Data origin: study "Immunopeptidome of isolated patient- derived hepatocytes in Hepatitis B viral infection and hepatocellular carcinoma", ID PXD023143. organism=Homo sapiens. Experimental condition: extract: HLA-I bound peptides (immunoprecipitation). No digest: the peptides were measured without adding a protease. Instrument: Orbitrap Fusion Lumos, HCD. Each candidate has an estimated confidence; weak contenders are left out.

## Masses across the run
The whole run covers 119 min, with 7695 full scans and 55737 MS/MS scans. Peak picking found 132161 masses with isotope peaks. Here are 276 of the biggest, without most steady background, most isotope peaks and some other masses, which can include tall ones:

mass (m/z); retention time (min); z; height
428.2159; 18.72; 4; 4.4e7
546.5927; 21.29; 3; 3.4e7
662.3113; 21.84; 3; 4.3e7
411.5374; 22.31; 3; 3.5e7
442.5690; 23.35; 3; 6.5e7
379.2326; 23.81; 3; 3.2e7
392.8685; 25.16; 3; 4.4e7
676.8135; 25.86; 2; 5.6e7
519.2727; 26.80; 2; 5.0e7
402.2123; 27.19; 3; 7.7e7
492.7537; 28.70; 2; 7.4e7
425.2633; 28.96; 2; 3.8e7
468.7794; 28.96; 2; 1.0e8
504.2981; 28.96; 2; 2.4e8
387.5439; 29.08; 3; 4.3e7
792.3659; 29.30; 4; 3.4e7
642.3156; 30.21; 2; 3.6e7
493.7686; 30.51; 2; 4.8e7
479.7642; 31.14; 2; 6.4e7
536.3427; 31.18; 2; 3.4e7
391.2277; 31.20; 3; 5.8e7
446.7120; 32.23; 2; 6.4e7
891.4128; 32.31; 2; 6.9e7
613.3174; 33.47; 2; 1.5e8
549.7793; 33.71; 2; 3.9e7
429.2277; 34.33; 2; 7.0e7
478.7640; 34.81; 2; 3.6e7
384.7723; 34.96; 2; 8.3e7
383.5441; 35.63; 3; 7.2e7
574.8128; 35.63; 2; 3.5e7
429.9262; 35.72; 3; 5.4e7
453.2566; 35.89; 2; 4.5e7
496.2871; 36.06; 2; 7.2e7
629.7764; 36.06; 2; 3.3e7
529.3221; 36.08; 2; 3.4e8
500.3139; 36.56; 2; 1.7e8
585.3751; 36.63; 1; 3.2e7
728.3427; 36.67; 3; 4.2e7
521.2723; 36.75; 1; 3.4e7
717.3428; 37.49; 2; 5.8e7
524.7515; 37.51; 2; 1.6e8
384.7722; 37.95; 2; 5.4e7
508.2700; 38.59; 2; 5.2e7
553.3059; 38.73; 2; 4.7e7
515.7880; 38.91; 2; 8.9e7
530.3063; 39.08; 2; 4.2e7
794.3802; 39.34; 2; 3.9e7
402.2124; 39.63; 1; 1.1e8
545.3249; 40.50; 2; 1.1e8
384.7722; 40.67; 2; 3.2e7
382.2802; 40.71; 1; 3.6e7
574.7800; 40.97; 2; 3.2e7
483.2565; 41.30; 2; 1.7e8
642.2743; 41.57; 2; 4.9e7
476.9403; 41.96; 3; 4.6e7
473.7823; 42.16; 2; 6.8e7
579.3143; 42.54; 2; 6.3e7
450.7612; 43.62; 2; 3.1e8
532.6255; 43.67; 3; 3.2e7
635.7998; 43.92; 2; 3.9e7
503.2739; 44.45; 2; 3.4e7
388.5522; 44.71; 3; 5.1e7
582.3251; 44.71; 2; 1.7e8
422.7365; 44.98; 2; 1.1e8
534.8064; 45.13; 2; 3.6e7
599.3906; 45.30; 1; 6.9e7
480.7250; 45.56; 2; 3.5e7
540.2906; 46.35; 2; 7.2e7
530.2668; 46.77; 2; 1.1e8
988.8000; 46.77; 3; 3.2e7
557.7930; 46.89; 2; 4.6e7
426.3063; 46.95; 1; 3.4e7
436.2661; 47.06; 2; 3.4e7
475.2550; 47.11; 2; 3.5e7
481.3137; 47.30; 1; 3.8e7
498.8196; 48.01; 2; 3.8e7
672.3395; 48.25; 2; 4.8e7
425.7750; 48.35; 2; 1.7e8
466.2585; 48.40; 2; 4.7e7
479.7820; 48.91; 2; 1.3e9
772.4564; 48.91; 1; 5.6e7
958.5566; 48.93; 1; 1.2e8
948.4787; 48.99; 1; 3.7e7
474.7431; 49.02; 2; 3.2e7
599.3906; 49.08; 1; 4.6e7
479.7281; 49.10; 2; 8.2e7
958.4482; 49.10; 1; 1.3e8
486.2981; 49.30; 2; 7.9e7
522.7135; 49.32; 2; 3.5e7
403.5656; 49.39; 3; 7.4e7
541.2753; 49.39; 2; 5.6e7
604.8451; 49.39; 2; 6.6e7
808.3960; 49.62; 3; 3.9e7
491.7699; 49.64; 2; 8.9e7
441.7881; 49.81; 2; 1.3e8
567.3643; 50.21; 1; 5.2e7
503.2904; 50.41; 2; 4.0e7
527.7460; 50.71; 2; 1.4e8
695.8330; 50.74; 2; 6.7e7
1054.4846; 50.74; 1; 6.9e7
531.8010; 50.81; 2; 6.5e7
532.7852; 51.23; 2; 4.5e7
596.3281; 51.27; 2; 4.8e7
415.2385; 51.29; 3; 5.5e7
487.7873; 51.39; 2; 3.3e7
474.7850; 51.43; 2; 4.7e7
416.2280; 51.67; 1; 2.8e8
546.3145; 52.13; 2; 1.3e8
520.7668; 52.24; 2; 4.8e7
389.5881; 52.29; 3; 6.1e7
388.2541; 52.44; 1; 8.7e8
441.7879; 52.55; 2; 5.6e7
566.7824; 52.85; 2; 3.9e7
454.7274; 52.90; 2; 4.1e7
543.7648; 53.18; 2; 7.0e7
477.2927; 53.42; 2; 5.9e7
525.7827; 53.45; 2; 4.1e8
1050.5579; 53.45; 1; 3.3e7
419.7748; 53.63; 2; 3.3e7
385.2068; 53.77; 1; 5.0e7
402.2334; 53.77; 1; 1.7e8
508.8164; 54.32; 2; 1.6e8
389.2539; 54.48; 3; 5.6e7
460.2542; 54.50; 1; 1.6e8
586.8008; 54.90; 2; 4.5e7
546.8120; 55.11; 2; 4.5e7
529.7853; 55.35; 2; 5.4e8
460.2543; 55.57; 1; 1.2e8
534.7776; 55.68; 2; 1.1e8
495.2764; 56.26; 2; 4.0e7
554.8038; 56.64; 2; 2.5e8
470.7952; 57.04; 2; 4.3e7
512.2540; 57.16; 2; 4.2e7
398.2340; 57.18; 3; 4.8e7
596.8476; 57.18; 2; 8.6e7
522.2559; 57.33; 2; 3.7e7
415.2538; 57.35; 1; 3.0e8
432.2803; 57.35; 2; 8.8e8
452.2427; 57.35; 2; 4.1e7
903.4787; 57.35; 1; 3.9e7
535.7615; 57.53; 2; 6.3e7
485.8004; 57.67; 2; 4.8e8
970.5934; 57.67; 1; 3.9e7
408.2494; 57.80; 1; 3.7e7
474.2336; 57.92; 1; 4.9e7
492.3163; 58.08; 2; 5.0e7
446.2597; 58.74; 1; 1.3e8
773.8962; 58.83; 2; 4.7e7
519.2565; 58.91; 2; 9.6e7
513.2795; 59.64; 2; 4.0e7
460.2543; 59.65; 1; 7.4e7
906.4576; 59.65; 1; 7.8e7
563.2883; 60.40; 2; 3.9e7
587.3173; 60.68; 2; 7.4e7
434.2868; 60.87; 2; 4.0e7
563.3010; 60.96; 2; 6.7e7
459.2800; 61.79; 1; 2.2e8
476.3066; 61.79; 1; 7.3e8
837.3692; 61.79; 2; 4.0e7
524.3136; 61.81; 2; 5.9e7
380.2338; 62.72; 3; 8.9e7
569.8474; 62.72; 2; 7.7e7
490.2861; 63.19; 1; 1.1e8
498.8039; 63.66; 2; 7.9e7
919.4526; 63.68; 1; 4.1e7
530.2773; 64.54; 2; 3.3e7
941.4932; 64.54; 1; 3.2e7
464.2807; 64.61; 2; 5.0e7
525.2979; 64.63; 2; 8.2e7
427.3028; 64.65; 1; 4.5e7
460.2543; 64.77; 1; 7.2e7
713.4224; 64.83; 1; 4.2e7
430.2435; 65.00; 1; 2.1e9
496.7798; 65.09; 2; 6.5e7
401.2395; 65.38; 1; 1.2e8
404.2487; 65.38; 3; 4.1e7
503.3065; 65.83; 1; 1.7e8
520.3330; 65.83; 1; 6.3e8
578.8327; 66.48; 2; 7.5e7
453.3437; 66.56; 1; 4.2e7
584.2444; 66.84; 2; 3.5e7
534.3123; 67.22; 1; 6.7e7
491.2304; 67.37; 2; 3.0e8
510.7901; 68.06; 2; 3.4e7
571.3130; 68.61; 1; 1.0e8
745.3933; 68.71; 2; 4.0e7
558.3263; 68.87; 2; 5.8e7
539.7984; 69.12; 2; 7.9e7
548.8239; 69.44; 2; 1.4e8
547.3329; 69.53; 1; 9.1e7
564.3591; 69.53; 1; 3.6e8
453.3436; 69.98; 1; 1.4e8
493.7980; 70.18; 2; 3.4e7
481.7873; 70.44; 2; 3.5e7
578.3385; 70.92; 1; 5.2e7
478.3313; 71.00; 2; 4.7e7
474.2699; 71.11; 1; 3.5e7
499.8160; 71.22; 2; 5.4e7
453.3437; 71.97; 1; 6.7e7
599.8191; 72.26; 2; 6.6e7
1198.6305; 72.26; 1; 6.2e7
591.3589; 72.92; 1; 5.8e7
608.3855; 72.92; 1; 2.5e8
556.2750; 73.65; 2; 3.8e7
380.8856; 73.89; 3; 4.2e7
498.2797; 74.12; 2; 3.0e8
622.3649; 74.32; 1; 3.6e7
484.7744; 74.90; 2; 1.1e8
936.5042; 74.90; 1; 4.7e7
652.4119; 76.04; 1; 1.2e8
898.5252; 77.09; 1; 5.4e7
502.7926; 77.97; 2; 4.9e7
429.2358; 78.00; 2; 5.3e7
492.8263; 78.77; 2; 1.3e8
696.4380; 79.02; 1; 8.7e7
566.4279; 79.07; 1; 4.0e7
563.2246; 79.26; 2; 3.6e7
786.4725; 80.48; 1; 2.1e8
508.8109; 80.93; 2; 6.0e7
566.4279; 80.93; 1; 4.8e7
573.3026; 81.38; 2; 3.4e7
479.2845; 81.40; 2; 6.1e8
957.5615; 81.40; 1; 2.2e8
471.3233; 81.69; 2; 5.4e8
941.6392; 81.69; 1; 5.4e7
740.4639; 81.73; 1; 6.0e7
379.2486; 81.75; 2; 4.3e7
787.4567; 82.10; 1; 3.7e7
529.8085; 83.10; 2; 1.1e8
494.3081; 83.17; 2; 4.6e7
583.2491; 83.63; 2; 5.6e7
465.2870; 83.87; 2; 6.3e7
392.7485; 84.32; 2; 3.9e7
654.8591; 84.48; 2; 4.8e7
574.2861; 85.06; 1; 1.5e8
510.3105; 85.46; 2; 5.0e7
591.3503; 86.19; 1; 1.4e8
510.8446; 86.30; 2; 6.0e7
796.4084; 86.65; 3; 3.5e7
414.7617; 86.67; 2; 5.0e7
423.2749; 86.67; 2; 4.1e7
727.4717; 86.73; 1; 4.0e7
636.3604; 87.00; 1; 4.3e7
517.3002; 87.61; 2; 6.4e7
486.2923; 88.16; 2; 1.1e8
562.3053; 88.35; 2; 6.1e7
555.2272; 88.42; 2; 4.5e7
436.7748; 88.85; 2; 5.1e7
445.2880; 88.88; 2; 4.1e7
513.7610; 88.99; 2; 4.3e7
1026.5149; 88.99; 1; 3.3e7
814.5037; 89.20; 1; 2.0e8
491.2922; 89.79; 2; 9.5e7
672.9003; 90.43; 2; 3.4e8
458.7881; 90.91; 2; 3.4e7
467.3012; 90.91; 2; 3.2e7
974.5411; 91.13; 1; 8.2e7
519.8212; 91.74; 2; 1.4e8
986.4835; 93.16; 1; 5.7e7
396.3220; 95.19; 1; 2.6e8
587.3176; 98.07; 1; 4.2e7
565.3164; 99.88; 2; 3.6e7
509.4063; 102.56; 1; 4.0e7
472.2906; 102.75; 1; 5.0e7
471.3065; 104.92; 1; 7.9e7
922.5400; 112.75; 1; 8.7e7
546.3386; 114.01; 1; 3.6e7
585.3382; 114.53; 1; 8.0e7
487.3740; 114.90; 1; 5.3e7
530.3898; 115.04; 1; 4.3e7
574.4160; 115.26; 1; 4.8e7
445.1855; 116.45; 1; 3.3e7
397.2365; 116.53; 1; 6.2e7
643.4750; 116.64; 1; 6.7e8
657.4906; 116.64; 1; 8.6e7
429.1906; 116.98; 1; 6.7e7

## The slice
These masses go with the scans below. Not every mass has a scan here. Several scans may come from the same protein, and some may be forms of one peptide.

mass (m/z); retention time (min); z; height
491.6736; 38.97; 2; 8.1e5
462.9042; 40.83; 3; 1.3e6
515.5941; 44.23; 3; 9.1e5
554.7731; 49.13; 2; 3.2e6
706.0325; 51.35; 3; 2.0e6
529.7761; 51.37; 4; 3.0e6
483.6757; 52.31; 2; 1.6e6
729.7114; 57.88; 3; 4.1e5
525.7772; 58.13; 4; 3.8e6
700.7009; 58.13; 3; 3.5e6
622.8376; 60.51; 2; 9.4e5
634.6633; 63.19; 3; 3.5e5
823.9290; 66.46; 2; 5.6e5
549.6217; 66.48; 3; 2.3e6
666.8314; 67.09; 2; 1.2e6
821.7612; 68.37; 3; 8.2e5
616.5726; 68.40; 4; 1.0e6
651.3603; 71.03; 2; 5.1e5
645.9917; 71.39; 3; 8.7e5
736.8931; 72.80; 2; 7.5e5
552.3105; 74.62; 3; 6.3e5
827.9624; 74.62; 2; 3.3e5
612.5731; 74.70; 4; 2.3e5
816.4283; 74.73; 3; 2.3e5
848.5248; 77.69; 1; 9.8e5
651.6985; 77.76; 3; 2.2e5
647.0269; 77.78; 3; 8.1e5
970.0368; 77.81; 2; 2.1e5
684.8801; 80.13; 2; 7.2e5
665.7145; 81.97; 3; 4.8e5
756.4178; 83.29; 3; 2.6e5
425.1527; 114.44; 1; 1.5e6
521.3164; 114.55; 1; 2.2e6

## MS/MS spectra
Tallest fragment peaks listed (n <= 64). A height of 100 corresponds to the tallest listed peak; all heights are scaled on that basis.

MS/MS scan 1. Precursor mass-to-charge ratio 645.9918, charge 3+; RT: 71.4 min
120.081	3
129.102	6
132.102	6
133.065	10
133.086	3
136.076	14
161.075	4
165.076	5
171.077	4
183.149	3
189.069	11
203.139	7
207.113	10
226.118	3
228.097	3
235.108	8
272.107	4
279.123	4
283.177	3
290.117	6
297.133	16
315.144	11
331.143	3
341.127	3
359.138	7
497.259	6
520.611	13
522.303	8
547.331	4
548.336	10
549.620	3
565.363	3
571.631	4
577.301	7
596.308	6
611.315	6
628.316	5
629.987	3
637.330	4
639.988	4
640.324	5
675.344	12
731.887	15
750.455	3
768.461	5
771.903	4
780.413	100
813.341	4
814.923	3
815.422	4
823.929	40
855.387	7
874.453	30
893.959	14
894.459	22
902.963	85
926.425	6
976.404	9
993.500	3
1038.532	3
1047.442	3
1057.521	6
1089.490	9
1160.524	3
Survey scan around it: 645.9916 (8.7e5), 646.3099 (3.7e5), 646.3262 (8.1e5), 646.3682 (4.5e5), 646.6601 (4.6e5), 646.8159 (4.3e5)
Marked peaks: 780.413 = y13++, 902.963 = y16++, 823.929 = y14++, 874.453 = y15++, 894.459 = y16-NH3++, 731.887 = y12++, 893.959 = y16-H2O++, 675.344 = y11++, 189.069 = b2+, 522.303 = y4+, 359.138 = b4-H2O+, 611.315 = y10++, 497.259 = y8++, 290.117 = b3+, 926.425 = b9-NH3+, 640.324 = prec-H2O+++ isotope, 637.330 = y5+, 771.903 = y13-NH3++, 161.075 = a2+, 272.107 = b3-H2O+, 815.422 = y14-NH3++, 639.988 = prec-H2O+++, 120.081 = immonium F, 549.620 = y14+++, 814.923 = y14-H2O++
Leading candidate: MGTSPLQIDRAEDRSIF (99%)
Protein: Carbamoyl-phosphate synthase [ammonia], mitochondrial (CPS1, P31327)

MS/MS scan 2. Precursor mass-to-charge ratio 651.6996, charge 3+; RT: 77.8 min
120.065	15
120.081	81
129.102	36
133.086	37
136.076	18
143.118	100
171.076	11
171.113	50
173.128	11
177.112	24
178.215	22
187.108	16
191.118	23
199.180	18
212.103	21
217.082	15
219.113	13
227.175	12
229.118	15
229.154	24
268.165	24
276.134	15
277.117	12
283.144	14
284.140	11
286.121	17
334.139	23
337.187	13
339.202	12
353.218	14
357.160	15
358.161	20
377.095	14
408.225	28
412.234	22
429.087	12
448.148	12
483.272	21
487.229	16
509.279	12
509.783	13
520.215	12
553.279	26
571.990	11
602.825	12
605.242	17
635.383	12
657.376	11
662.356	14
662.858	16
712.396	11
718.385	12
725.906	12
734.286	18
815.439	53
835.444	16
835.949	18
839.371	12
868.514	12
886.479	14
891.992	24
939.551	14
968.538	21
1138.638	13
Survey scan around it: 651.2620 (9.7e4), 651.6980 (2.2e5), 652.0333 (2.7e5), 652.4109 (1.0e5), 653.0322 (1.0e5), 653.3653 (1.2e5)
Marked peaks: 143.118 = a2+, 815.439 = y7+, 171.113 = b2+, 408.225 = y7++, 891.992 = y16++, 412.234 = int. PWK, 483.272 = int. APWK, 358.161 = int. LDE, 835.949 = y15++ isotope, 835.444 = y15++, 217.082 = y2-NH3+, 120.065 = y1+, 939.551 = b9+, 886.479 = y8+, 1138.638 = b11+, 868.514 = b8+, 718.385 = y6+
Leading candidate: AVLDELKVAQAPWKAVNT (90%)
Protein: Carbamoyl-phosphate synthase [ammonia], mitochondrial (CPS1, P31327)

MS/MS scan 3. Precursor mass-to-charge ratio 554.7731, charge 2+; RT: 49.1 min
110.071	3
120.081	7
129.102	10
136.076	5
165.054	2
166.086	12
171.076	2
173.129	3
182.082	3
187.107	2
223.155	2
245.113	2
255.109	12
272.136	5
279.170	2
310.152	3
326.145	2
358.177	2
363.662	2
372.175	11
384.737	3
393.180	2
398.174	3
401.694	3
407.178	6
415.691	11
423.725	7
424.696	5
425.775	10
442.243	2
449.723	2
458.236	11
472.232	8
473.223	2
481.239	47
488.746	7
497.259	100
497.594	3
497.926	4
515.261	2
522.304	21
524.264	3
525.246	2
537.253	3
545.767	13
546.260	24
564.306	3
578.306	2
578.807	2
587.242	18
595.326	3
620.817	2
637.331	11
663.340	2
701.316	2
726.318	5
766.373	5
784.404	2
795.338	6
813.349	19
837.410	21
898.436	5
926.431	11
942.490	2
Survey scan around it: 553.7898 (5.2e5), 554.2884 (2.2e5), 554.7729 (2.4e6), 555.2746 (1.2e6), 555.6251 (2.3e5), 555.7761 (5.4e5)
Relative to scan 1, the neutral mass is about 827.42 Da lighter. Recurring here: scan 1's y4+, y5+ and y8++.
Marked peaks: 497.259 = y8++, 546.260 = prec-NH3++, 837.410 = y7+, 522.304 = y4+, 813.349 = b7-NH3+, 587.242 = b5+, 545.767 = prec-H2O++, 166.086 = y1+, 255.109 = b2-NH3+, 926.431 = b8-NH3+, 372.175 = b6++, 415.691 = b7++, 637.331 = y5+, 472.232 = b8++, 120.081 = immonium F, 488.746 = y8-NH3++, 407.178 = b7-NH3++, 766.373 = y6+, 726.318 = b6-NH3+, 272.136 = b2+, 363.662 = b6-NH3++, 326.145 = b3-NH3+, 279.170 = y2+
Leading candidate: DRAEDRSIF (99%)
Protein: Carbamoyl-phosphate synthase [ammonia], mitochondrial (CPS1, P31327)

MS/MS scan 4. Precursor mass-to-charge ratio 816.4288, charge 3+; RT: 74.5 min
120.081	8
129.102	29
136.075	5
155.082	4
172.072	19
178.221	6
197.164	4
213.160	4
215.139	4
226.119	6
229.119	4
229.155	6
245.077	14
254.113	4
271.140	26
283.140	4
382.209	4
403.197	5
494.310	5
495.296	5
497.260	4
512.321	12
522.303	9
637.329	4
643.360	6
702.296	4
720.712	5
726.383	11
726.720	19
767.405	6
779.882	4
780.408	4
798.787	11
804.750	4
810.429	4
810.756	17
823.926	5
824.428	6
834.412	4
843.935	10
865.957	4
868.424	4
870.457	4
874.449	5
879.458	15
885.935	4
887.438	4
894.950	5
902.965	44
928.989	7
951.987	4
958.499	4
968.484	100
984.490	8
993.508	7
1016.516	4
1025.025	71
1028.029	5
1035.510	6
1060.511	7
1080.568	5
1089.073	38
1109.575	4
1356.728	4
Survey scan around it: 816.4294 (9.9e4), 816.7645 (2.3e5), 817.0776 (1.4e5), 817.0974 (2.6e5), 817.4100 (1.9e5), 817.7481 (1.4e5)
Compared with scan 1, this peptide measures about 511.31 Da heavier. Shared peaks include scan 1's y4+, y5+, y8++, y13++, y14++, y15++ and y16++.
Marked peaks: 968.484 = y17++, 1025.025 = y18++, 902.965 = y16++, 1089.073 = y19++, 271.140 = b3+, 172.072 = b2+, 726.720 = y19+++ isotope, 810.756 = prec-NH3+++, 245.077 = int. ED, 512.321 = b5+, 726.383 = y19+++, 522.303 = y4+, 120.081 = immonium F, 993.508 = y8+, 824.428 = y14++ isotope, 643.360 = b6+, 494.310 = b5-H2O+, 495.296 = b5-NH3+, 823.926 = y14++, 874.449 = y15++, 254.113 = b3-NH3+, 1016.516 = y18-NH3++, 229.119 = int. ID, 497.260 = y8++, 382.209 = b4-NH3+, 780.408 = y13++, 810.429 = prec-H2O+++, 637.329 = y5+, 870.457 = b9-H2O+
Leading candidate: NGVKIMGTSPLQIDRAEDRSIF (99%)
Protein: Carbamoyl-phosphate synthase [ammonia], mitochondrial (CPS1, P31327)

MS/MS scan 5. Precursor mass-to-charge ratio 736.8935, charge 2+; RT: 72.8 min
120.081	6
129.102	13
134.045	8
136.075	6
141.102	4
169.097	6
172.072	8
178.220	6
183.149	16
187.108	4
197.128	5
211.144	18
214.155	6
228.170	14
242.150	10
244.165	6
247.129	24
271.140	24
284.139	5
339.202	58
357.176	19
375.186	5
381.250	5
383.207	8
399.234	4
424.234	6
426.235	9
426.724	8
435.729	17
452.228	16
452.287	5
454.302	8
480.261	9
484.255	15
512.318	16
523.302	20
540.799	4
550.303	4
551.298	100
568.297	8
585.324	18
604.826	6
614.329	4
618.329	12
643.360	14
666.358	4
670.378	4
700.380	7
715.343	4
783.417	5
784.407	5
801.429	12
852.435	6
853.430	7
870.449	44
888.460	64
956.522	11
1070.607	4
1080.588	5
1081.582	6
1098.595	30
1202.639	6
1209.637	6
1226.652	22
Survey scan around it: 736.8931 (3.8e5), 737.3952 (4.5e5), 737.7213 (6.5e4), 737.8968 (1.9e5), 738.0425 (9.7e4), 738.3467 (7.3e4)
Against scan 4, the neutral mass is about 974.49 Da lighter. Shared peaks include scan 4's b2+, b3+, b5+ and b6+.
Marked peaks: 888.460 = b9+, 339.202 = int. PLQ, 870.449 = b9-H2O+, 1098.595 = b11+, 271.140 = b3+, 247.129 = y2+, 1226.652 = b12+, 357.176 = y3-H2O+, 211.144 = int. PL, 585.324 = y5+, 435.729 = b9-H2O++, 512.318 = b5+, 183.149 = int. PL-CO, 484.255 = b10-H2O++, 643.360 = b6+, 228.170 = int. VK, 801.429 = b8+, 242.150 = int. LQ, 426.235 = int. SPLQ, 172.072 = b2+, 134.045 = y1+, 568.297 = y5-NH3+, 700.380 = b7+, 604.826 = b12-H2O++, 1202.639 = y11+, 214.155 = int. LQ-CO, 1209.637 = b12-NH3+, 1080.588 = b11-H2O+, 784.407 = b8-NH3+, 783.417 = b8-H2O+, 375.186 = y3+, 452.287 = int. PLQI, 670.378 = b13++, 1070.607 = a11+, 399.234 = b4+, 540.799 = b11-H2O++
Leading candidate: NGVKIMGTSPLQID (99%)
Protein: Carbamoyl-phosphate synthase [ammonia], mitochondrial (CPS1, P31327)

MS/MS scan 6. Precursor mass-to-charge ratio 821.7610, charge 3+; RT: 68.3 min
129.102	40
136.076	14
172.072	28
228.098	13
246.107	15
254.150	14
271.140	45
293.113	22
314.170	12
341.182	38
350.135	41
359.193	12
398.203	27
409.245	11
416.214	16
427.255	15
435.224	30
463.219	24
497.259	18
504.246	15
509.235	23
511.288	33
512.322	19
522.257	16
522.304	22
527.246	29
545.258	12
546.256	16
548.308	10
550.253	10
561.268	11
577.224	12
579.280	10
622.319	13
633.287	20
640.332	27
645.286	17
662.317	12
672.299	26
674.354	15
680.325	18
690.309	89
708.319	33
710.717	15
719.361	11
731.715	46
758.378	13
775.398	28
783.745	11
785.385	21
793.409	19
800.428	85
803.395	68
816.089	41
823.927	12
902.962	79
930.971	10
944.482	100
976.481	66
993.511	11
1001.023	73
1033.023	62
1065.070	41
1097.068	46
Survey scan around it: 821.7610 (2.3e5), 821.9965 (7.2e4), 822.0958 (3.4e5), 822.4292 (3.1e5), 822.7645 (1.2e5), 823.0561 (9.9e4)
Relative to scan 4, the neutral mass is about 16.00 Da heavier. Recurring here: scan 4's b2+, b3+, b5+, y4+, y8+, y8++, y14++ and y16++. Moved by the same mass, divided by the ion's charge: that scan's y17++ to 976.481, y18++ to 1033.023, y19++ to 1097.068, y19+++ to 731.715.
Marked peaks: 944.482 = y17-CH4SO++, 800.428 = prec-CH4SO+++, 902.962 = y16++, 1001.023 = y18-CH4SO++, 976.481 = y17++, 1033.023 = y18++, 731.715 = y19+++, 1097.068 = y19++, 271.140 = b3+, 816.089 = prec-NH3+++, 1065.070 = y19-CH4SO++, 172.072 = b2+, 522.304 = y4+, 512.322 = b5+, 497.259 = y8++, 546.256 = y9-NH3++, 246.107 = int. GTS, 228.098 = int. GTS-H2O, 823.927 = y14++, 783.745 = y21+++, 993.511 = y8+
Leading candidate: NGVKIM[Oxidation]GTSPLQIDRAEDRSIF (90%)
Protein: Carbamoyl-phosphate synthase [ammonia], mitochondrial (CPS1, P31327)

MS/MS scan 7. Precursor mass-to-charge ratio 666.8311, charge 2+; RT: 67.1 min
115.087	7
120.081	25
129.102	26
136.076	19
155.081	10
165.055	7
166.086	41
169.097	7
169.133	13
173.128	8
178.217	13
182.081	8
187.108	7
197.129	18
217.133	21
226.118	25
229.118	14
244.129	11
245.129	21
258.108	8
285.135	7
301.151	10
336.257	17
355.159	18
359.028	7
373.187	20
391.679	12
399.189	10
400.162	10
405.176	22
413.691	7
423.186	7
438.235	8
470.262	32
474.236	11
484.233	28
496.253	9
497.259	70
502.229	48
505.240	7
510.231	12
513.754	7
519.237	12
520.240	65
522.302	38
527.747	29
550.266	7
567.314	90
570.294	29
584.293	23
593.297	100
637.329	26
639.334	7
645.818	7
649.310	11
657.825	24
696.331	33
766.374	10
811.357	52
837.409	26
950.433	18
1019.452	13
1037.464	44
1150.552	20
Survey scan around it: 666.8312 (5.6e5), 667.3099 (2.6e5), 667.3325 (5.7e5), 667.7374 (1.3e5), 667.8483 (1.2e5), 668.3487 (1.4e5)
Relative to scan 3, the neutral mass is about 224.12 Da heavier. Shared peaks include that scan's y1+, y4+, y5+, y6+, y7+ and y8++. Moved by the same mass, divided by the ion's charge: scan 3's b2+ to 496.253 (b4+ here), b5+ to 811.357 (b7+ here), b6++ to 484.233 (b8++ here), b7++ to 527.747 (b9++ here), b8++ to 584.293 (b10++ here).
Marked peaks: 497.259 = y8++, 811.357 = b7+, 1037.464 = b9-NH3+, 166.086 = y1+, 522.302 = y4+, 696.331 = b6+, 527.747 = b9++, 484.233 = b8++, 837.409 = y7+, 637.329 = y5+, 120.081 = immonium F, 657.825 = prec-H2O++, 584.293 = b10++, 1150.552 = b10-NH3+, 197.129 = a2+, 950.433 = b8-NH3+, 229.118 = int. ID, 519.237 = b9-NH3++, 766.374 = y6+, 496.253 = b4+, 550.266 = b5-NH3+
Leading candidate: [Gln->pyro-Glu]-QIDRAEDRSIF (99%)
Protein: Carbamoyl-phosphate synthase [ammonia], mitochondrial (CPS1, P31327)

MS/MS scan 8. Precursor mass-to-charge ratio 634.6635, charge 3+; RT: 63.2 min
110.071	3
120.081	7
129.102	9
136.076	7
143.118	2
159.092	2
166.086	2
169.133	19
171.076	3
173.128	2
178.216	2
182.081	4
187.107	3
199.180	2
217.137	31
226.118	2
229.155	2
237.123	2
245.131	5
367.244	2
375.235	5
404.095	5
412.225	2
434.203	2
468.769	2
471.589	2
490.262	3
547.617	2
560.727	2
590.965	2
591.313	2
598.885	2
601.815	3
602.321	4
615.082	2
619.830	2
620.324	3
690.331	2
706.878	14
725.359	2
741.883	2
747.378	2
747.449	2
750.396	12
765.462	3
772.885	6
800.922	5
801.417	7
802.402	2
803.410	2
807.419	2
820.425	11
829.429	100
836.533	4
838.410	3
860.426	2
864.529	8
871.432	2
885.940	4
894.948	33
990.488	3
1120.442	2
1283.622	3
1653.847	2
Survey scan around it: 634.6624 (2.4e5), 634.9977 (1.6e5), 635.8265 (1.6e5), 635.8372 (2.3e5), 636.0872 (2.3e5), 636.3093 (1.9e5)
Marked peaks: 829.429 = y15++, 894.948 = y16++, 217.137 = a2+, 706.878 = y12++, 750.396 = y13++, 820.425 = y15-H2O++, 801.417 = y14++ isotope, 800.922 = y14++, 375.235 = y3+, 245.131 = b2+, 602.321 = y10++ isotope, 885.940 = b16++, 601.815 = y10++, 490.262 = y4+, 741.883 = y13-NH3++, 237.123 = y4-NH3++
Leading candidate: IMGTSPLQIDRAEDRSI (99%)
Protein: Carbamoyl-phosphate synthase [ammonia], mitochondrial (CPS1, P31327)

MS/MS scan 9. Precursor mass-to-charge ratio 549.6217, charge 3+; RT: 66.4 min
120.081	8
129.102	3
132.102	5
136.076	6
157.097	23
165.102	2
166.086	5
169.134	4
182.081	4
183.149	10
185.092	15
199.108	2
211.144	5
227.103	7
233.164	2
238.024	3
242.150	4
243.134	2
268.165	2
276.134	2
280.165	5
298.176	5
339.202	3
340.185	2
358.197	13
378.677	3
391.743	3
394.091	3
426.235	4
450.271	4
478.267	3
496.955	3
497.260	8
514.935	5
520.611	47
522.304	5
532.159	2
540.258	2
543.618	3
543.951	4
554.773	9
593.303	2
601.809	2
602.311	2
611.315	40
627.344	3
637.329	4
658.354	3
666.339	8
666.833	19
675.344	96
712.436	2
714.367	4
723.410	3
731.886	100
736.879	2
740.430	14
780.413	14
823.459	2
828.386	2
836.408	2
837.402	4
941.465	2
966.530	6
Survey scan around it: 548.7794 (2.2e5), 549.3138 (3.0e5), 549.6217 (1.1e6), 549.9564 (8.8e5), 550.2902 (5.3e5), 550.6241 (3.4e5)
Compared with scan 1, the neutral mass is about 289.11 Da lighter. Shared peaks include scan 1's y4+, y5+, y8++, y10++, y11++, y12++ and y13++.
Marked peaks: 731.886 = y12++, 675.344 = y11++, 520.611 = y13+++, 611.315 = y10++, 157.097 = a2+, 666.833 = y11-NH3++, 185.092 = b2+, 780.413 = y13++, 183.149 = int. PL-CO, 554.773 = y9++, 120.081 = immonium F, 666.339 = y11-H2O++, 497.260 = y8++, 211.144 = int. PL, 522.304 = y4+, 298.176 = b3+, 280.165 = b3-H2O+, 166.086 = y1+, 637.329 = y5+, 543.951 = prec-NH3+++, 426.235 = b4+, 837.402 = y7+, 242.150 = int. LQ, 339.202 = int. PLQ, 543.618 = prec-H2O+++, 723.410 = int. PLQIDR, 602.311 = y10-H2O++
Leading candidate: SPLQIDRAEDRSIF (99%)
Protein: Carbamoyl-phosphate synthase [ammonia], mitochondrial (CPS1, P31327)

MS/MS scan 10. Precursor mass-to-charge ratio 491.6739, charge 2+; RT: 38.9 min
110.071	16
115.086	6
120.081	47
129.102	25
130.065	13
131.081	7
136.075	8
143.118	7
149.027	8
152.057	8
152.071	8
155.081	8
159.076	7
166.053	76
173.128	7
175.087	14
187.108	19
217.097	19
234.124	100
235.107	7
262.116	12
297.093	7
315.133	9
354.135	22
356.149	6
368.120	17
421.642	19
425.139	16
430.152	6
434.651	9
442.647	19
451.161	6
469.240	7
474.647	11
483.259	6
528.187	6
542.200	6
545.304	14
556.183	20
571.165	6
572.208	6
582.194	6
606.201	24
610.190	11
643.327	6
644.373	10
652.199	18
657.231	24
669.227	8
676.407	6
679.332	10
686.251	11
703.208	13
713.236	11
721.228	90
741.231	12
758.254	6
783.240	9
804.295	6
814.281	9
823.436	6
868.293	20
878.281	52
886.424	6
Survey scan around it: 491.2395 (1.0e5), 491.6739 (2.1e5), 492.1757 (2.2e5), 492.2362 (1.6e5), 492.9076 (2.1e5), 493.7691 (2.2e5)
Marked peaks: 234.124 = a2+, 721.228 = y6+, 166.053 = y1+, 120.081 = immonium F, 606.201 = y5+, 657.231 = y6-CH4SO+, 868.293 = y7+, 368.120 = int. DDH, 110.071 = immonium H, 425.139 = int. DDHG, 262.116 = b2+, 686.251 = b6+, 434.651 = y7++, 669.227 = b6-NH3+, 297.093 = y2+, 542.200 = y5-CH4SO+, 804.295 = y7-CH4SO+
Leading candidate: NFDDHGMM[Oxidation] (99%)
Protein: Carbamoyl-phosphate synthase [ammonia], mitochondrial (CPS1, P31327)

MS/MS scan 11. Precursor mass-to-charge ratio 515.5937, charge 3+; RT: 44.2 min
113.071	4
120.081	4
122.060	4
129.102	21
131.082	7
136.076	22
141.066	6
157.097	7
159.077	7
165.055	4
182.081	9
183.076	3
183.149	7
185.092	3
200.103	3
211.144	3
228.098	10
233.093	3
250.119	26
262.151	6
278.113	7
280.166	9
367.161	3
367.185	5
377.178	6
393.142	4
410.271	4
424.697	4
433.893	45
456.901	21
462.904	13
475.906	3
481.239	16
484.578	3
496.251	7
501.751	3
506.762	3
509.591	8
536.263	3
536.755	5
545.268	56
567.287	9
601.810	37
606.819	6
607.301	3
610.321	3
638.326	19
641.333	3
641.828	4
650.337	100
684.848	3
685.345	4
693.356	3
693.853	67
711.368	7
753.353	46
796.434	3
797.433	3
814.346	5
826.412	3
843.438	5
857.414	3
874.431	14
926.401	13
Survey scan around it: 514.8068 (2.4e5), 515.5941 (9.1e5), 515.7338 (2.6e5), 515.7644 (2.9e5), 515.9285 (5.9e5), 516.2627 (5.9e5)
Marked peaks: 650.337 = y11++, 693.853 = y12++, 545.268 = y9++, 433.893 = y11+++, 601.810 = y10++, 481.239 = y8++, 462.904 = y12+++, 228.098 = b3-H2O+, 509.591 = prec-H2O+++, 131.082 = a2+, 183.149 = int. PL-CO, 159.077 = b2+, 157.097 = int. SP-CO, 141.066 = b2-H2O+, 377.178 = y3+, 262.151 = y2+, 536.755 = y9-NH3++, 367.185 = y6++, 641.828 = y11-NH3++, 424.697 = y7++, 685.345 = y12-NH3++, 211.144 = int. PL, 536.263 = y9-H2O++, 641.333 = y11-H2O++, 185.092 = int. SP, 684.848 = y12-H2O++
Leading candidate: GTSPLQIDRAEDRS (99%)
Protein: Carbamoyl-phosphate synthase [ammonia], mitochondrial (CPS1, P31327)

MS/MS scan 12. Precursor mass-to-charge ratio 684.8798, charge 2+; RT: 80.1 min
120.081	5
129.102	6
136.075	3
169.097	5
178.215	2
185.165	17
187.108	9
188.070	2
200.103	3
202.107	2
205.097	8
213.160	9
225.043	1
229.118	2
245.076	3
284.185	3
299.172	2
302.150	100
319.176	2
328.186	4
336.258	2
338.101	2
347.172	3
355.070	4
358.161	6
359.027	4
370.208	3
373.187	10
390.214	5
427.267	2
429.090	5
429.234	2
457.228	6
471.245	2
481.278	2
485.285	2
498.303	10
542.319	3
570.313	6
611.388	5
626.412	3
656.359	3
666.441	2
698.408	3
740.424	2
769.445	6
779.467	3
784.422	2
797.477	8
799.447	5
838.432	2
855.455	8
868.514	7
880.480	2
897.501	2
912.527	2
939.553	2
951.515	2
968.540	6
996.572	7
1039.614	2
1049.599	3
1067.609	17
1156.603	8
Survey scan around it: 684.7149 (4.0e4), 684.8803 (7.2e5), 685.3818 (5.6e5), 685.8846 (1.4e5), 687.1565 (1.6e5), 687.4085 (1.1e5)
Marked peaks: 302.150 = y2+, 1067.609 = b10+, 185.165 = a2+, 373.187 = y3+, 213.160 = b2+, 205.097 = y1+, 1156.603 = y10+, 797.477 = b7+, 868.514 = b8+, 996.572 = b9+, 570.313 = b5+, 457.228 = b4+, 358.161 = int. LDE, 799.447 = y7+, 169.097 = int. AP, 328.186 = b3+, 370.208 = int. VAQA, 1049.599 = b10-H2O+, 698.408 = b6+, 779.467 = b7-H2O+, 200.103 = int. AQ, 245.076 = int. DE, 542.319 = a5+, 299.172 = int. VAQ, 912.527 = y8+, 471.245 = int. LDEL, 427.267 = int. KVAQ, 1039.614 = a10+, 429.234 = a4+, 229.118 = int. LD
Leading candidate: VLDELKVAQAPW (99%)
Protein: Carbamoyl-phosphate synthase [ammonia], mitochondrial (CPS1, P31327)

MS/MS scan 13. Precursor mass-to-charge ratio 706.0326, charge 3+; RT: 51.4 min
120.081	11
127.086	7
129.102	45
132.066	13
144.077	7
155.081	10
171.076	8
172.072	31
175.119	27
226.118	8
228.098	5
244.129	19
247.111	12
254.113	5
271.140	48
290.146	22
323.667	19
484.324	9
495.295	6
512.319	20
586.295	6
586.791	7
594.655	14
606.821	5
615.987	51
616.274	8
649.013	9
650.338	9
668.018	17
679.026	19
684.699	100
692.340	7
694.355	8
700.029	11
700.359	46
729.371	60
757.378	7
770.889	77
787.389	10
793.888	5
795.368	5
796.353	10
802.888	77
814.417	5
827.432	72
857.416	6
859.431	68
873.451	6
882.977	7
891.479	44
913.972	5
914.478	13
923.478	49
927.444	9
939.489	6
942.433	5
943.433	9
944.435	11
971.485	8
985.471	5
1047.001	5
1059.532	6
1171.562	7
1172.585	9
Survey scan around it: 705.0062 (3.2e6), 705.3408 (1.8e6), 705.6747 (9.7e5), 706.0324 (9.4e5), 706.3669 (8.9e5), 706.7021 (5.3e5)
Against scan 6, the neutral mass is about 347.19 Da lighter. The peaks in common include that scan's b2+, b3+ and b5+. Moved by the same mass, divided by the ion's charge: scan 6's y4+ to 175.119 (y1+ here), y8++ to 323.667 (y5++ here), y14++ to 650.338 (y11++ here), y16++ to 729.371 (y13++ here), y17++ to 802.888 (y14++ here).
Marked peaks: 684.699 = prec-CH4SO+++, 802.888 = y14++, 770.889 = y14-CH4SO++, 827.432 = y15-CH4SO++, 859.431 = y15++, 729.371 = y13++, 615.987 = y16+++, 923.478 = y16++, 271.140 = b3+, 700.359 = prec-NH3+++, 891.479 = y16-CH4SO++, 172.072 = b2+, 175.119 = y1+, 290.146 = y2+, 512.319 = b5+, 323.667 = y5++, 668.018 = y18+++, 914.478 = y16-H2O++, 700.029 = prec-H2O+++, 650.338 = y11++, 649.013 = y17+++, 484.324 = a5+, 971.485 = b18++, 692.340 = y12-NH3++, 144.077 = a2+, 495.295 = b5-NH3+, 857.416 = y7-NH3+, 913.972 = b17++, 606.821 = y10++, 985.471 = y8-NH3+, 793.888 = y14-H2O++, 254.113 = b3-NH3+
Leading candidate: NGVKIM[Oxidation]GTSPLQIDRAEDR (99%)
Protein: Carbamoyl-phosphate synthase [ammonia], mitochondrial (CPS1, P31327)

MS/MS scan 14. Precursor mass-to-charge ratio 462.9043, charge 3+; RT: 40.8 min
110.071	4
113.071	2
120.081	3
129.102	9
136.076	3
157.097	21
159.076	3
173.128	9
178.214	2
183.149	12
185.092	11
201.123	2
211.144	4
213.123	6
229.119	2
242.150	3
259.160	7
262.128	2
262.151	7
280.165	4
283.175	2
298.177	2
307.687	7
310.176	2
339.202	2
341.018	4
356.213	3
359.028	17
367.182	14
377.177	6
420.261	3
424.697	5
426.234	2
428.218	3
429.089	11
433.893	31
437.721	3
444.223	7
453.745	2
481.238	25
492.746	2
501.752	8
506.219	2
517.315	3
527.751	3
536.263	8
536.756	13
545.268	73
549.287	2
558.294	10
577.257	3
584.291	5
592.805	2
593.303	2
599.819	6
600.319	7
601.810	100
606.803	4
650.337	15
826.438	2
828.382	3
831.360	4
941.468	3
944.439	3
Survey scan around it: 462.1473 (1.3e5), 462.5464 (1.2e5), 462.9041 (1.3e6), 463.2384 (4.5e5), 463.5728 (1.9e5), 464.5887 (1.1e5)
Relative to scan 11, the neutral mass is about 158.07 Da lighter. Shared peaks include that scan's y3+, y6++, y7++, y8++, y9++, y10++, y11++ and y11+++.
Marked peaks: 601.810 = y10++, 545.268 = y9++, 433.893 = y11+++, 481.238 = y8++, 157.097 = a2+, 650.337 = y11++, 367.182 = y6++, 536.756 = y9-NH3++, 183.149 = int. PL-CO, 185.092 = b2+, 536.263 = y9-H2O++, 262.151 = y2+, 377.177 = y3+, 424.697 = y7++, 211.144 = int. PL, 831.360 = y7-NH3+, 280.165 = b3-H2O+, 242.150 = int. LQ, 944.439 = y8-NH3+, 577.257 = y5+, 298.177 = b3+, 229.119 = int. ID, 201.123 = int. ID-CO, 426.234 = b4+, 506.219 = y4+, 593.303 = y10-H2O++ isotope, 339.202 = int. PLQ, 592.805 = y10-H2O++
Leading candidate: SPLQIDRAEDRS (99%)
Protein: Carbamoyl-phosphate synthase [ammonia], mitochondrial (CPS1, P31327)

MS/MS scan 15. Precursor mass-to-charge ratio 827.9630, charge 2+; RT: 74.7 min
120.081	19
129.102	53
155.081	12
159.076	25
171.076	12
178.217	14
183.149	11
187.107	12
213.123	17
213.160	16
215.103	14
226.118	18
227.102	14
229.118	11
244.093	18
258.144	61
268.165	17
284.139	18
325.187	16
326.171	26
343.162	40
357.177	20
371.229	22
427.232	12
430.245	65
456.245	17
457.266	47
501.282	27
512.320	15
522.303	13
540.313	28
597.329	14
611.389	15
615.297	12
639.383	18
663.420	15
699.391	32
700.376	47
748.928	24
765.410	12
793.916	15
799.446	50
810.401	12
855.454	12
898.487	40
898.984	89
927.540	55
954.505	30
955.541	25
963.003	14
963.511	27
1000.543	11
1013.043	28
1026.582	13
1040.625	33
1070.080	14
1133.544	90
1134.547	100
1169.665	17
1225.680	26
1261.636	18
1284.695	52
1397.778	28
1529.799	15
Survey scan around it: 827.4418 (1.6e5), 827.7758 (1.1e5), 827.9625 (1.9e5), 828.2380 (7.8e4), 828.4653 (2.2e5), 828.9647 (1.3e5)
Marked peaks: 430.245 = y3+, 258.144 = b3+, 927.540 = y8+, 129.102 = y1-H2O+, 1284.695 = y11+, 799.446 = y7+, 700.376 = y6+, 1040.625 = y9+, 699.391 = y12++, 1397.778 = y12+, 501.282 = y4+, 1225.680 = b12+, 955.541 = b9+, 159.076 = b2+, 748.928 = y13++, 371.229 = b4+, 1169.665 = y10+, 1026.582 = b10+, 615.297 = b6+
Leading candidate: SAVLDELKVAQAPWK (99%)
Protein: Carbamoyl-phosphate synthase [ammonia], mitochondrial (CPS1, P31327)

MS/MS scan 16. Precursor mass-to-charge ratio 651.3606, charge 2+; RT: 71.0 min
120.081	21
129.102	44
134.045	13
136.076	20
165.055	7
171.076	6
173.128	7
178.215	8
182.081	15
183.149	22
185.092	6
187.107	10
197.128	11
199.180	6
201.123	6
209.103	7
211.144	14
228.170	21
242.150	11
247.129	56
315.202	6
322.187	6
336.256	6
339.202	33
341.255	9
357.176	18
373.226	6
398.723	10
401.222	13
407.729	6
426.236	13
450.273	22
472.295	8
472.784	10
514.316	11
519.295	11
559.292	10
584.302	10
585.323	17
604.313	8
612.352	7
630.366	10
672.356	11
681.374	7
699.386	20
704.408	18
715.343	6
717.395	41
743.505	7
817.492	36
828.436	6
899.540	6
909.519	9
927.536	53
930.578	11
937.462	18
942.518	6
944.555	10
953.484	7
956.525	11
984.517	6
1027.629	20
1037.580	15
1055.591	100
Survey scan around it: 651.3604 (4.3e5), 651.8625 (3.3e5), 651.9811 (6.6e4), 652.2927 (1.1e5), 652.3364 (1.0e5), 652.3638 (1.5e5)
Against scan 5, the neutral mass is about 171.07 Da lighter. Recurring here: scan 5's y1+, y2+ and y5+. Moved by the same mass: that scan's b4+ to 228.170 (b2+ here), b5+ to 341.255 (b3+ here), b6+ to 472.295 (b4+ here), b8+ to 630.366 (b6+ here), b9+ to 717.395 (b7+ here).
Marked peaks: 1055.591 = b10+, 247.129 = y2+, 927.536 = b9+, 717.395 = b7+, 339.202 = int. PLQ, 228.170 = b2+, 699.386 = b7-H2O+, 357.176 = y3-H2O+, 585.323 = y5+, 1037.580 = b10-H2O+, 211.144 = b2-NH3+, 426.236 = int. SPLQ, 134.045 = y1+, 519.295 = b10-H2O++, 672.356 = y6+, 242.150 = int. LQ, 630.366 = b6+, 398.723 = b8-H2O++, 909.519 = b9-H2O+, 341.255 = b3+, 472.295 = b4+, 612.352 = b6-H2O+, 407.729 = b8++, 185.092 = int. SP, 899.540 = a9+, 373.226 = int. KIM
Leading candidate: VKIMGTSPLQID (99%)
Protein: Carbamoyl-phosphate synthase [ammonia], mitochondrial (CPS1, P31327)

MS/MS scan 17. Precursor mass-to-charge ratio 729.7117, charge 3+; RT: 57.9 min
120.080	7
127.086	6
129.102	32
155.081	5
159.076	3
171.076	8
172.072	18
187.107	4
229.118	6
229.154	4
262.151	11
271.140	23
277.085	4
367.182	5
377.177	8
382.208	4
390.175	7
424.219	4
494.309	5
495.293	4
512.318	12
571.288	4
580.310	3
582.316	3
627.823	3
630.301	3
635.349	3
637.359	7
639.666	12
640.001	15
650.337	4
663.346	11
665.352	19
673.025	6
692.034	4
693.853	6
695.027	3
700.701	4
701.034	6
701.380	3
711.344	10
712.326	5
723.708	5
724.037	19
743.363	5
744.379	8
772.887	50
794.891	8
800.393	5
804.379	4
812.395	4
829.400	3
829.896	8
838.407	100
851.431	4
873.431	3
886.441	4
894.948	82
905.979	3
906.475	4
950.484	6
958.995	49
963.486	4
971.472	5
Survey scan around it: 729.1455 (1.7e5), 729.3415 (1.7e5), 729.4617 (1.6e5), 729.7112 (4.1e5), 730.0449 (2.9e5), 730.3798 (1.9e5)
Compared with scan 4, the neutral mass is about 260.15 Da lighter. The peaks in common include scan 4's b2+, b3+ and b5+. Shifted by that mass, divided by the ion's charge: scan 4's y4+ to 262.151 (y2+ here), y5+ to 377.177 (y3+ here), y8++ to 367.182 (y6++ here), y13++ to 650.337 (y11++ here), y14++ to 693.853 (y12++ here).
Marked peaks: 838.407 = y15++, 894.948 = y16++, 772.887 = y14++, 958.995 = y17++, 271.140 = b3+, 724.037 = prec-NH3+++, 172.072 = b2+, 640.001 = y17+++ isotope, 512.318 = b5+, 639.666 = y17+++, 262.151 = y2+, 744.379 = y13++, 829.896 = y15-NH3++, 377.177 = y3+, 950.484 = y17-NH3++, 229.118 = int. ID, 693.853 = y12++, 494.309 = b5-H2O+, 367.182 = y6++, 723.708 = prec-H2O+++, 963.486 = b18++, 495.293 = b5-NH3+, 906.475 = b17++ isotope, 382.208 = b4-NH3+, 650.337 = y11++, 886.441 = y16-NH3++, 159.076 = int. GT, 905.979 = b17++, 829.400 = y15-H2O++
Leading candidate: NGVKIMGTSPLQIDRAEDRS (99%)
Protein: Carbamoyl-phosphate synthase [ammonia], mitochondrial (CPS1, P31327)

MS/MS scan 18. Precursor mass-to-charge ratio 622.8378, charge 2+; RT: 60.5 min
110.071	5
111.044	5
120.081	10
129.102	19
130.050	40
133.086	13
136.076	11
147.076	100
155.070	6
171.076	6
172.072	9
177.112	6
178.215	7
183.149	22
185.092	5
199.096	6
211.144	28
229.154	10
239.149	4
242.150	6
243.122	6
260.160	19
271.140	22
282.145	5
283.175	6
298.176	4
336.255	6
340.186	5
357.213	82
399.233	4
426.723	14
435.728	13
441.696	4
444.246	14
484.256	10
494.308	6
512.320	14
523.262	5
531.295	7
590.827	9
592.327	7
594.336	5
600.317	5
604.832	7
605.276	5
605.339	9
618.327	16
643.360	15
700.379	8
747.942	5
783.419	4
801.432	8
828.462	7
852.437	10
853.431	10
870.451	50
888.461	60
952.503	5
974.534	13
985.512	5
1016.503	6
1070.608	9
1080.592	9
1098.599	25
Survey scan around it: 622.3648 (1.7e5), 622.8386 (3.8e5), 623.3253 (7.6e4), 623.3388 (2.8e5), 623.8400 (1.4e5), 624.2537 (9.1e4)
Compared with scan 5, the neutral mass is about 228.11 Da lighter. Recurring here: scan 5's b3+, b4+, b5+, b6+, b7+, b8+, b9+ and b11+. Shifted by that mass: that scan's y3+ to 147.076 (y1+ here), y5+ to 357.213 (y3+ here), y11+ to 974.534 (y9+ here).
Marked peaks: 147.076 = y1+, 357.213 = y3+, 888.461 = b9+, 870.451 = b9-H2O+, 130.050 = y1-NH3+, 211.144 = int. PL, 1098.599 = b11+, 183.149 = int. PL-CO, 271.140 = b3+, 260.160 = y2+, 643.360 = b6+, 512.320 = b5+, 444.246 = y4+, 974.534 = y9+, 435.728 = b9-H2O++, 484.256 = b10-H2O++, 1080.592 = b11-H2O+, 172.072 = b2+, 1070.608 = a11+, 801.432 = b8+, 700.379 = b7+, 494.308 = b5-H2O+, 242.150 = y2-H2O+, 985.512 = b10+, 340.186 = y3-NH3+, 185.092 = int. SP, 298.176 = int. SPL, 783.419 = b8-H2O+, 399.233 = b4+
Leading candidate: NGVKIMGTSPLQ (99%)
Protein: Carbamoyl-phosphate synthase [ammonia], mitochondrial (CPS1, P31327)

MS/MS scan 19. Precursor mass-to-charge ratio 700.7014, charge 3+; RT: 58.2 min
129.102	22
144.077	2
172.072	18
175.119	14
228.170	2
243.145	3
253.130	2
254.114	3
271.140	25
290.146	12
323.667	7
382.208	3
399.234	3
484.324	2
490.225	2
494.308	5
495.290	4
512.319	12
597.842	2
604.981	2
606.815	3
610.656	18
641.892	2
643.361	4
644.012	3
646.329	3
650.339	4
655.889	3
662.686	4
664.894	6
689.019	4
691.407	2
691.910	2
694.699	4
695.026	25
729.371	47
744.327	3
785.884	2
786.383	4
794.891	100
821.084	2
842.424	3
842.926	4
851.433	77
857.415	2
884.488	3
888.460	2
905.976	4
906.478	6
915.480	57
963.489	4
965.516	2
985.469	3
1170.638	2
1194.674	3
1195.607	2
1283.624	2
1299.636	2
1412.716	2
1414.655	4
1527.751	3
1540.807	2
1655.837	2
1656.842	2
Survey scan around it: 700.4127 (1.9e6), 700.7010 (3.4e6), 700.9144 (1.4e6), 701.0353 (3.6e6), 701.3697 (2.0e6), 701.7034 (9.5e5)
Compared with scan 13, the neutral mass is about 15.99 Da lighter. Shared peaks include that scan's b3+, b5+, y1+, y2+, y5++, y10++, y11++ and y13++. Shifted by that mass, divided by the ion's charge: scan 13's b17++ to 905.976, b18++ to 963.489, y14++ to 794.891, y15++ to 851.433, y16++ to 915.480.
Marked peaks: 794.891 = y14++, 851.433 = y15++, 915.480 = y16++, 729.371 = y13++, 271.140 = b3+, 695.026 = prec-NH3+++, 172.072 = b2+, 610.656 = y16+++, 175.119 = y1+, 512.319 = b5+, 290.146 = y2+, 323.667 = y5++, 906.478 = y16-H2O++, 494.308 = b5-H2O+, 643.361 = b6+, 495.290 = b5-NH3+, 786.383 = y14-NH3++, 963.489 = b18++, 842.926 = y15-NH3++, 905.976 = b17++, 694.699 = prec-H2O+++, 662.686 = y18+++, 650.339 = y11++, 254.114 = b3-NH3+, 646.329 = y5+, 382.208 = b4-NH3+, 606.815 = y10++, 842.424 = y15-H2O++, 399.234 = b4+, 744.327 = y6-NH3+, 243.145 = a3+, 985.469 = y8-NH3+, 228.170 = int. VK, 857.415 = y7-NH3+, 144.077 = a2+, 888.460 = b9+, 1195.607 = y10-NH3+, 484.324 = a5+, 490.225 = y4+, 785.884 = y14-H2O++, 253.130 = b3-H2O+
Leading candidate: NGVKIMGTSPLQIDRAEDR (99%)
Protein: Carbamoyl-phosphate synthase [ammonia], mitochondrial (CPS1, P31327)

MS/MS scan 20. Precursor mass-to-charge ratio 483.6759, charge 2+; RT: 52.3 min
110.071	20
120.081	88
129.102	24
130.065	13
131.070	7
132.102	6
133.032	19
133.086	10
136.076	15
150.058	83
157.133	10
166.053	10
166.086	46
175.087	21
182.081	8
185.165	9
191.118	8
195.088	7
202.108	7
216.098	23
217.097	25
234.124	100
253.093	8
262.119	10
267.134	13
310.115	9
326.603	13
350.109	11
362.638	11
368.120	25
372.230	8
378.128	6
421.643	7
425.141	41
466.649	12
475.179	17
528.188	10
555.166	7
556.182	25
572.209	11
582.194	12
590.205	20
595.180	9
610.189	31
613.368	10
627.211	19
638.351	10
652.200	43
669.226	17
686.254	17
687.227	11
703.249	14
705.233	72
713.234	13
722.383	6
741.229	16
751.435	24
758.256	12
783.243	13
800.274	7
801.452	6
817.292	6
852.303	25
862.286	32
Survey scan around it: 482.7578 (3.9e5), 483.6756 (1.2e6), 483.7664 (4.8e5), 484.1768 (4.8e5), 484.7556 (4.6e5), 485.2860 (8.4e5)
Compared with scan 10, this peptide measures about 16.00 Da lighter. The peaks in common include that scan's b2+ and b6+. Shifted by that mass: that scan's y1+ to 150.058, y5+ to 590.205, y6+ to 705.233, y7+ to 852.303.
Marked peaks: 234.124 = a2+, 120.081 = immonium F, 150.058 = y1+, 705.233 = y6+, 425.141 = int. DDHG, 852.303 = y7+, 368.120 = int. DDH, 590.205 = y5+, 110.071 = immonium H, 686.254 = b6+, 669.226 = b6-NH3+, 475.179 = y4+, 687.227 = y6-H2O+, 262.119 = b2+, 310.115 = int. DHG, 800.274 = b7-NH3+, 378.128 = int. FDD, 817.292 = b7+
Leading candidate: NFDDHGMM (99%)
Protein: Carbamoyl-phosphate synthase [ammonia], mitochondrial (CPS1, P31327)

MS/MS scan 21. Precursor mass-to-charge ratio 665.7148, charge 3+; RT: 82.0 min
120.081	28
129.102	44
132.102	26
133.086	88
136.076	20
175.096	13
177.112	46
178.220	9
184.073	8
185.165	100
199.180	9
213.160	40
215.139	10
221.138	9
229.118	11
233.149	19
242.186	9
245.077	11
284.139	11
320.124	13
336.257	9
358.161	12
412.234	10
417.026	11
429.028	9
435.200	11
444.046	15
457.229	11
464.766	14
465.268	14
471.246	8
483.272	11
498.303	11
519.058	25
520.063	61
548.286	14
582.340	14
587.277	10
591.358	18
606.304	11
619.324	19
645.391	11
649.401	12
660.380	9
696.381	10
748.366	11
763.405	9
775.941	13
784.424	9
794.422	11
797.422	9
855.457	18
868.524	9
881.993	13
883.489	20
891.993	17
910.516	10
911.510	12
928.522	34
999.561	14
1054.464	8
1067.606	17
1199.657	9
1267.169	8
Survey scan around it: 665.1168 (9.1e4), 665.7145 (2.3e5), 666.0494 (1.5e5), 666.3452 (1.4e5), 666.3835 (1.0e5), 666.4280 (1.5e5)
Relative to scan 12, the neutral mass is about 626.38 Da heavier. Recurring here: scan 12's b2+, b4+, b8+ and b10+. Shifted by that mass: that scan's y2+ to 928.522 (y8+ here), y3+ to 999.561 (y9+ here).
Marked peaks: 185.165 = a2+, 213.160 = b2+, 928.522 = y8+, 132.102 = y1+, 883.489 = y16-NH3++, 233.149 = y2+, 1067.606 = b10+, 891.993 = y16++, 465.268 = y8++ isotope, 582.340 = int. PWKAV, 464.766 = y8++, 999.561 = y9+, 881.993 = b16++, 358.161 = int. LDE, 457.229 = b4+, 483.272 = int. APWK, 645.391 = y6+, 412.234 = int. PWK, 910.516 = y8-H2O+, 215.139 = y2-H2O+, 696.381 = int. PWKAVN, 868.524 = b8+, 471.246 = int. LDEL
Leading candidate: VLDELKVAQAPWKAVNTL (90%)
Protein: Carbamoyl-phosphate synthase [ammonia], mitochondrial (CPS1, P31327)

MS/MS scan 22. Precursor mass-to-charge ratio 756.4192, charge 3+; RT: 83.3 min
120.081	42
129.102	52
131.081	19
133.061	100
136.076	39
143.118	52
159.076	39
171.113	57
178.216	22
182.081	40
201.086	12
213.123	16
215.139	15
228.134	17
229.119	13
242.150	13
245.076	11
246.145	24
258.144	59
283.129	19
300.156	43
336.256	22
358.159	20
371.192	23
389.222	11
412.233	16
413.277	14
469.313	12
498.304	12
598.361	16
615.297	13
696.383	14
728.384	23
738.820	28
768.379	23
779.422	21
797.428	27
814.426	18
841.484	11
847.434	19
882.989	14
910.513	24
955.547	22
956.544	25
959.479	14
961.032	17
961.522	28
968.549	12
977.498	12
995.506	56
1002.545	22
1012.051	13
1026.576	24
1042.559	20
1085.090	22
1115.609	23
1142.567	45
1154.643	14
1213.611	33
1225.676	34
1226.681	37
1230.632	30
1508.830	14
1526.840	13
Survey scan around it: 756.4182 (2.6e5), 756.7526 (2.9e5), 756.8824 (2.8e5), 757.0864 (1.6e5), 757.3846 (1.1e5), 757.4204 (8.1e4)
Relative to scan 15, this peptide measures about 612.32 Da heavier. Shared peaks include scan 15's b2+, b3+, b6+, b9+, b10+ and b12+. Shifted by that mass: scan 15's y3+ to 1042.559 (y9+ here).
Marked peaks: 133.061 = y1+, 258.144 = b3+, 159.076 = b2+, 1226.681 = b12+ isotope, 1225.676 = b12+, 956.544 = b9+ isotope, 1026.576 = b10+, 246.145 = y2+, 728.384 = b7+, 955.547 = b9+, 1002.545 = b19-H2O++, 358.159 = int. LDE, 1042.559 = y9+, 131.081 = a2+, 961.032 = b18++, 228.134 = y2-H2O+, 412.233 = int. PWK, 1154.643 = b11+, 882.989 = y16-NH3++, 696.383 = int. PWKAVN, 229.119 = y2-NH3+, 615.297 = b6+
Leading candidate: SAVLDELKVAQAPWKAVNTLN (99%)
Protein: Carbamoyl-phosphate synthase [ammonia], mitochondrial (CPS1, P31327)
Further peaks fit a co-eluting peptide: GLEAFGGLKLEDTY, 2+, precursor 756.88. Ions: 171.113 = b2+, 182.081 = y1+, 283.129 = y2+, 300.156 = b3+, 371.192 = b4+, 768.379 = y6+, 995.506 = y9+, 1115.609 = b11+, 1142.567 = y10+, 1213.611 = y11+, 1230.632 = b12+

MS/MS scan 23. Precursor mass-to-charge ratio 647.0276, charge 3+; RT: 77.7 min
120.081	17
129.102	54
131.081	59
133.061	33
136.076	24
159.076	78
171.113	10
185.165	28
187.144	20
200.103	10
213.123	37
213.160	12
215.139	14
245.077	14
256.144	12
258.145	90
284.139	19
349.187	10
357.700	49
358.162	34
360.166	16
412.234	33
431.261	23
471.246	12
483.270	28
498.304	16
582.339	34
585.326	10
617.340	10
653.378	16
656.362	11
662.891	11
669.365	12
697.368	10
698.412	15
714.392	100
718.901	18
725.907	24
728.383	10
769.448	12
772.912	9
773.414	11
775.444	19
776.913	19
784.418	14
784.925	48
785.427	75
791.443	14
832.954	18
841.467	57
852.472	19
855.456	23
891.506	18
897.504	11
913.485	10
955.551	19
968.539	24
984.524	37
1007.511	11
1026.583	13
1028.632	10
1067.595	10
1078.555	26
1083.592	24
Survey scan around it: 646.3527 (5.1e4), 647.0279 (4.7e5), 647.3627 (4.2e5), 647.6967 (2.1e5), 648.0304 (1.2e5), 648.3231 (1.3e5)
Relative to scan 15, this peptide measures about 284.15 Da heavier. Recurring here: scan 15's b2+, b3+, b9+ and b10+. Moved by the same mass, divided by the ion's charge: scan 15's y3+ to 714.392 (y6+ here), y4+ to 785.427 (y7+ here), y6+ to 984.524 (y9+ here), y7+ to 1083.592 (y10+ here), y12++ to 841.467 (y15++ here).
Marked peaks: 714.392 = y6+, 258.145 = b3+, 159.076 = b2+, 785.427 = y7+, 131.081 = a2+, 841.467 = y15++, 357.700 = y6++, 784.925 = y14++, 984.524 = y9+, 582.339 = int. PWKAV, 358.162 = int. LDE, 412.234 = int. PWK, 133.061 = y1+, 185.165 = int. VL-CO, 483.270 = int. APWK, 1083.592 = y10+, 431.261 = y4+, 284.139 = int. PW, 955.551 = b9+, 718.901 = y13-NH3++, 832.954 = y15-NH3++, 245.077 = int. DE, 1026.583 = b10+, 213.160 = int. VL, 471.246 = int. LDEL, 256.144 = int. PW-CO, 662.891 = y12++, 913.485 = y8+, 200.103 = int. AQ, 617.340 = y5+, 697.368 = y6-NH3+, 349.187 = y6-NH3++, 728.383 = b7+, 171.113 = int. AV
Leading candidate: SAVLDELKVAQAPWKAVN (99%)
Protein: Carbamoyl-phosphate synthase [ammonia], mitochondrial (CPS1, P31327)

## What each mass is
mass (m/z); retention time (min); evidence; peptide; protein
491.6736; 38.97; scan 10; NFDDHGMM[Oxidation]; CPS1
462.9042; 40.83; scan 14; SPLQIDRAEDRS; CPS1
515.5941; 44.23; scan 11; GTSPLQIDRAEDRS; CPS1
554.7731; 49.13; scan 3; DRAEDRSIF; CPS1
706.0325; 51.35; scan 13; NGVKIM[Oxidation]GTSPLQIDRAEDR; CPS1
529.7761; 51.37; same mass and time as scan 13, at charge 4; NGVKIM[Oxidation]GTSPLQIDRAEDR; CPS1
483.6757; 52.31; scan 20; NFDDHGMM; CPS1
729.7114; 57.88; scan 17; NGVKIMGTSPLQIDRAEDRS; CPS1
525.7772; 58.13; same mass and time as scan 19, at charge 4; NGVKIMGTSPLQIDRAEDR; CPS1
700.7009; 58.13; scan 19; NGVKIMGTSPLQIDRAEDR; CPS1
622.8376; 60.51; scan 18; NGVKIMGTSPLQ; CPS1
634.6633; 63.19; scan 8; IMGTSPLQIDRAEDRSI; CPS1
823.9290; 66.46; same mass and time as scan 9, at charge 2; SPLQIDRAEDRSIF; CPS1
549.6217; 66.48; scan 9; SPLQIDRAEDRSIF; CPS1
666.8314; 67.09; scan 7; [Gln->pyro-Glu]-QIDRAEDRSIF; CPS1
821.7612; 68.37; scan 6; NGVKIM[Oxidation]GTSPLQIDRAEDRSIF; CPS1
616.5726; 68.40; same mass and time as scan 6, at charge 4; NGVKIM[Oxidation]GTSPLQIDRAEDRSIF; CPS1
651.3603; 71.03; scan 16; VKIMGTSPLQID; CPS1
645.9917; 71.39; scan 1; MGTSPLQIDRAEDRSIF; CPS1
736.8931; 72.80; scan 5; NGVKIMGTSPLQID; CPS1
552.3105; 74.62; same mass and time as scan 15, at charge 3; SAVLDELKVAQAPWK; CPS1
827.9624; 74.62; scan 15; SAVLDELKVAQAPWK; CPS1
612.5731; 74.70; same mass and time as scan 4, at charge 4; NGVKIMGTSPLQIDRAEDRSIF; CPS1
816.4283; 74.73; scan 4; NGVKIMGTSPLQIDRAEDRSIF; CPS1
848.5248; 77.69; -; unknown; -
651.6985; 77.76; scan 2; AVLDELKVAQAPWKAVNT; CPS1
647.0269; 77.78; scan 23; SAVLDELKVAQAPWKAVN; CPS1
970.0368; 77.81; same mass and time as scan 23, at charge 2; SAVLDELKVAQAPWKAVN; CPS1
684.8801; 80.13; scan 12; VLDELKVAQAPW; CPS1
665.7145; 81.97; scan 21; VLDELKVAQAPWKAVNTL; CPS1
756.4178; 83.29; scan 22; SAVLDELKVAQAPWKAVNTLN; CPS1
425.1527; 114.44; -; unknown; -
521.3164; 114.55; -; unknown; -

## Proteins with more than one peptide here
- Scans 1, 2, 3, 4, 5, 6, 7, 8, 9, 10, 11, 12, 13, 14, 15, 16, 17, 18, 19, 20, 21, 22 and 23: 20 peptides of Carbamoyl-phosphate synthase [ammonia], mitochondrial (CPS1, P31327). These scans cover residues 970-977 and 1071-1113 of its 1500 residues.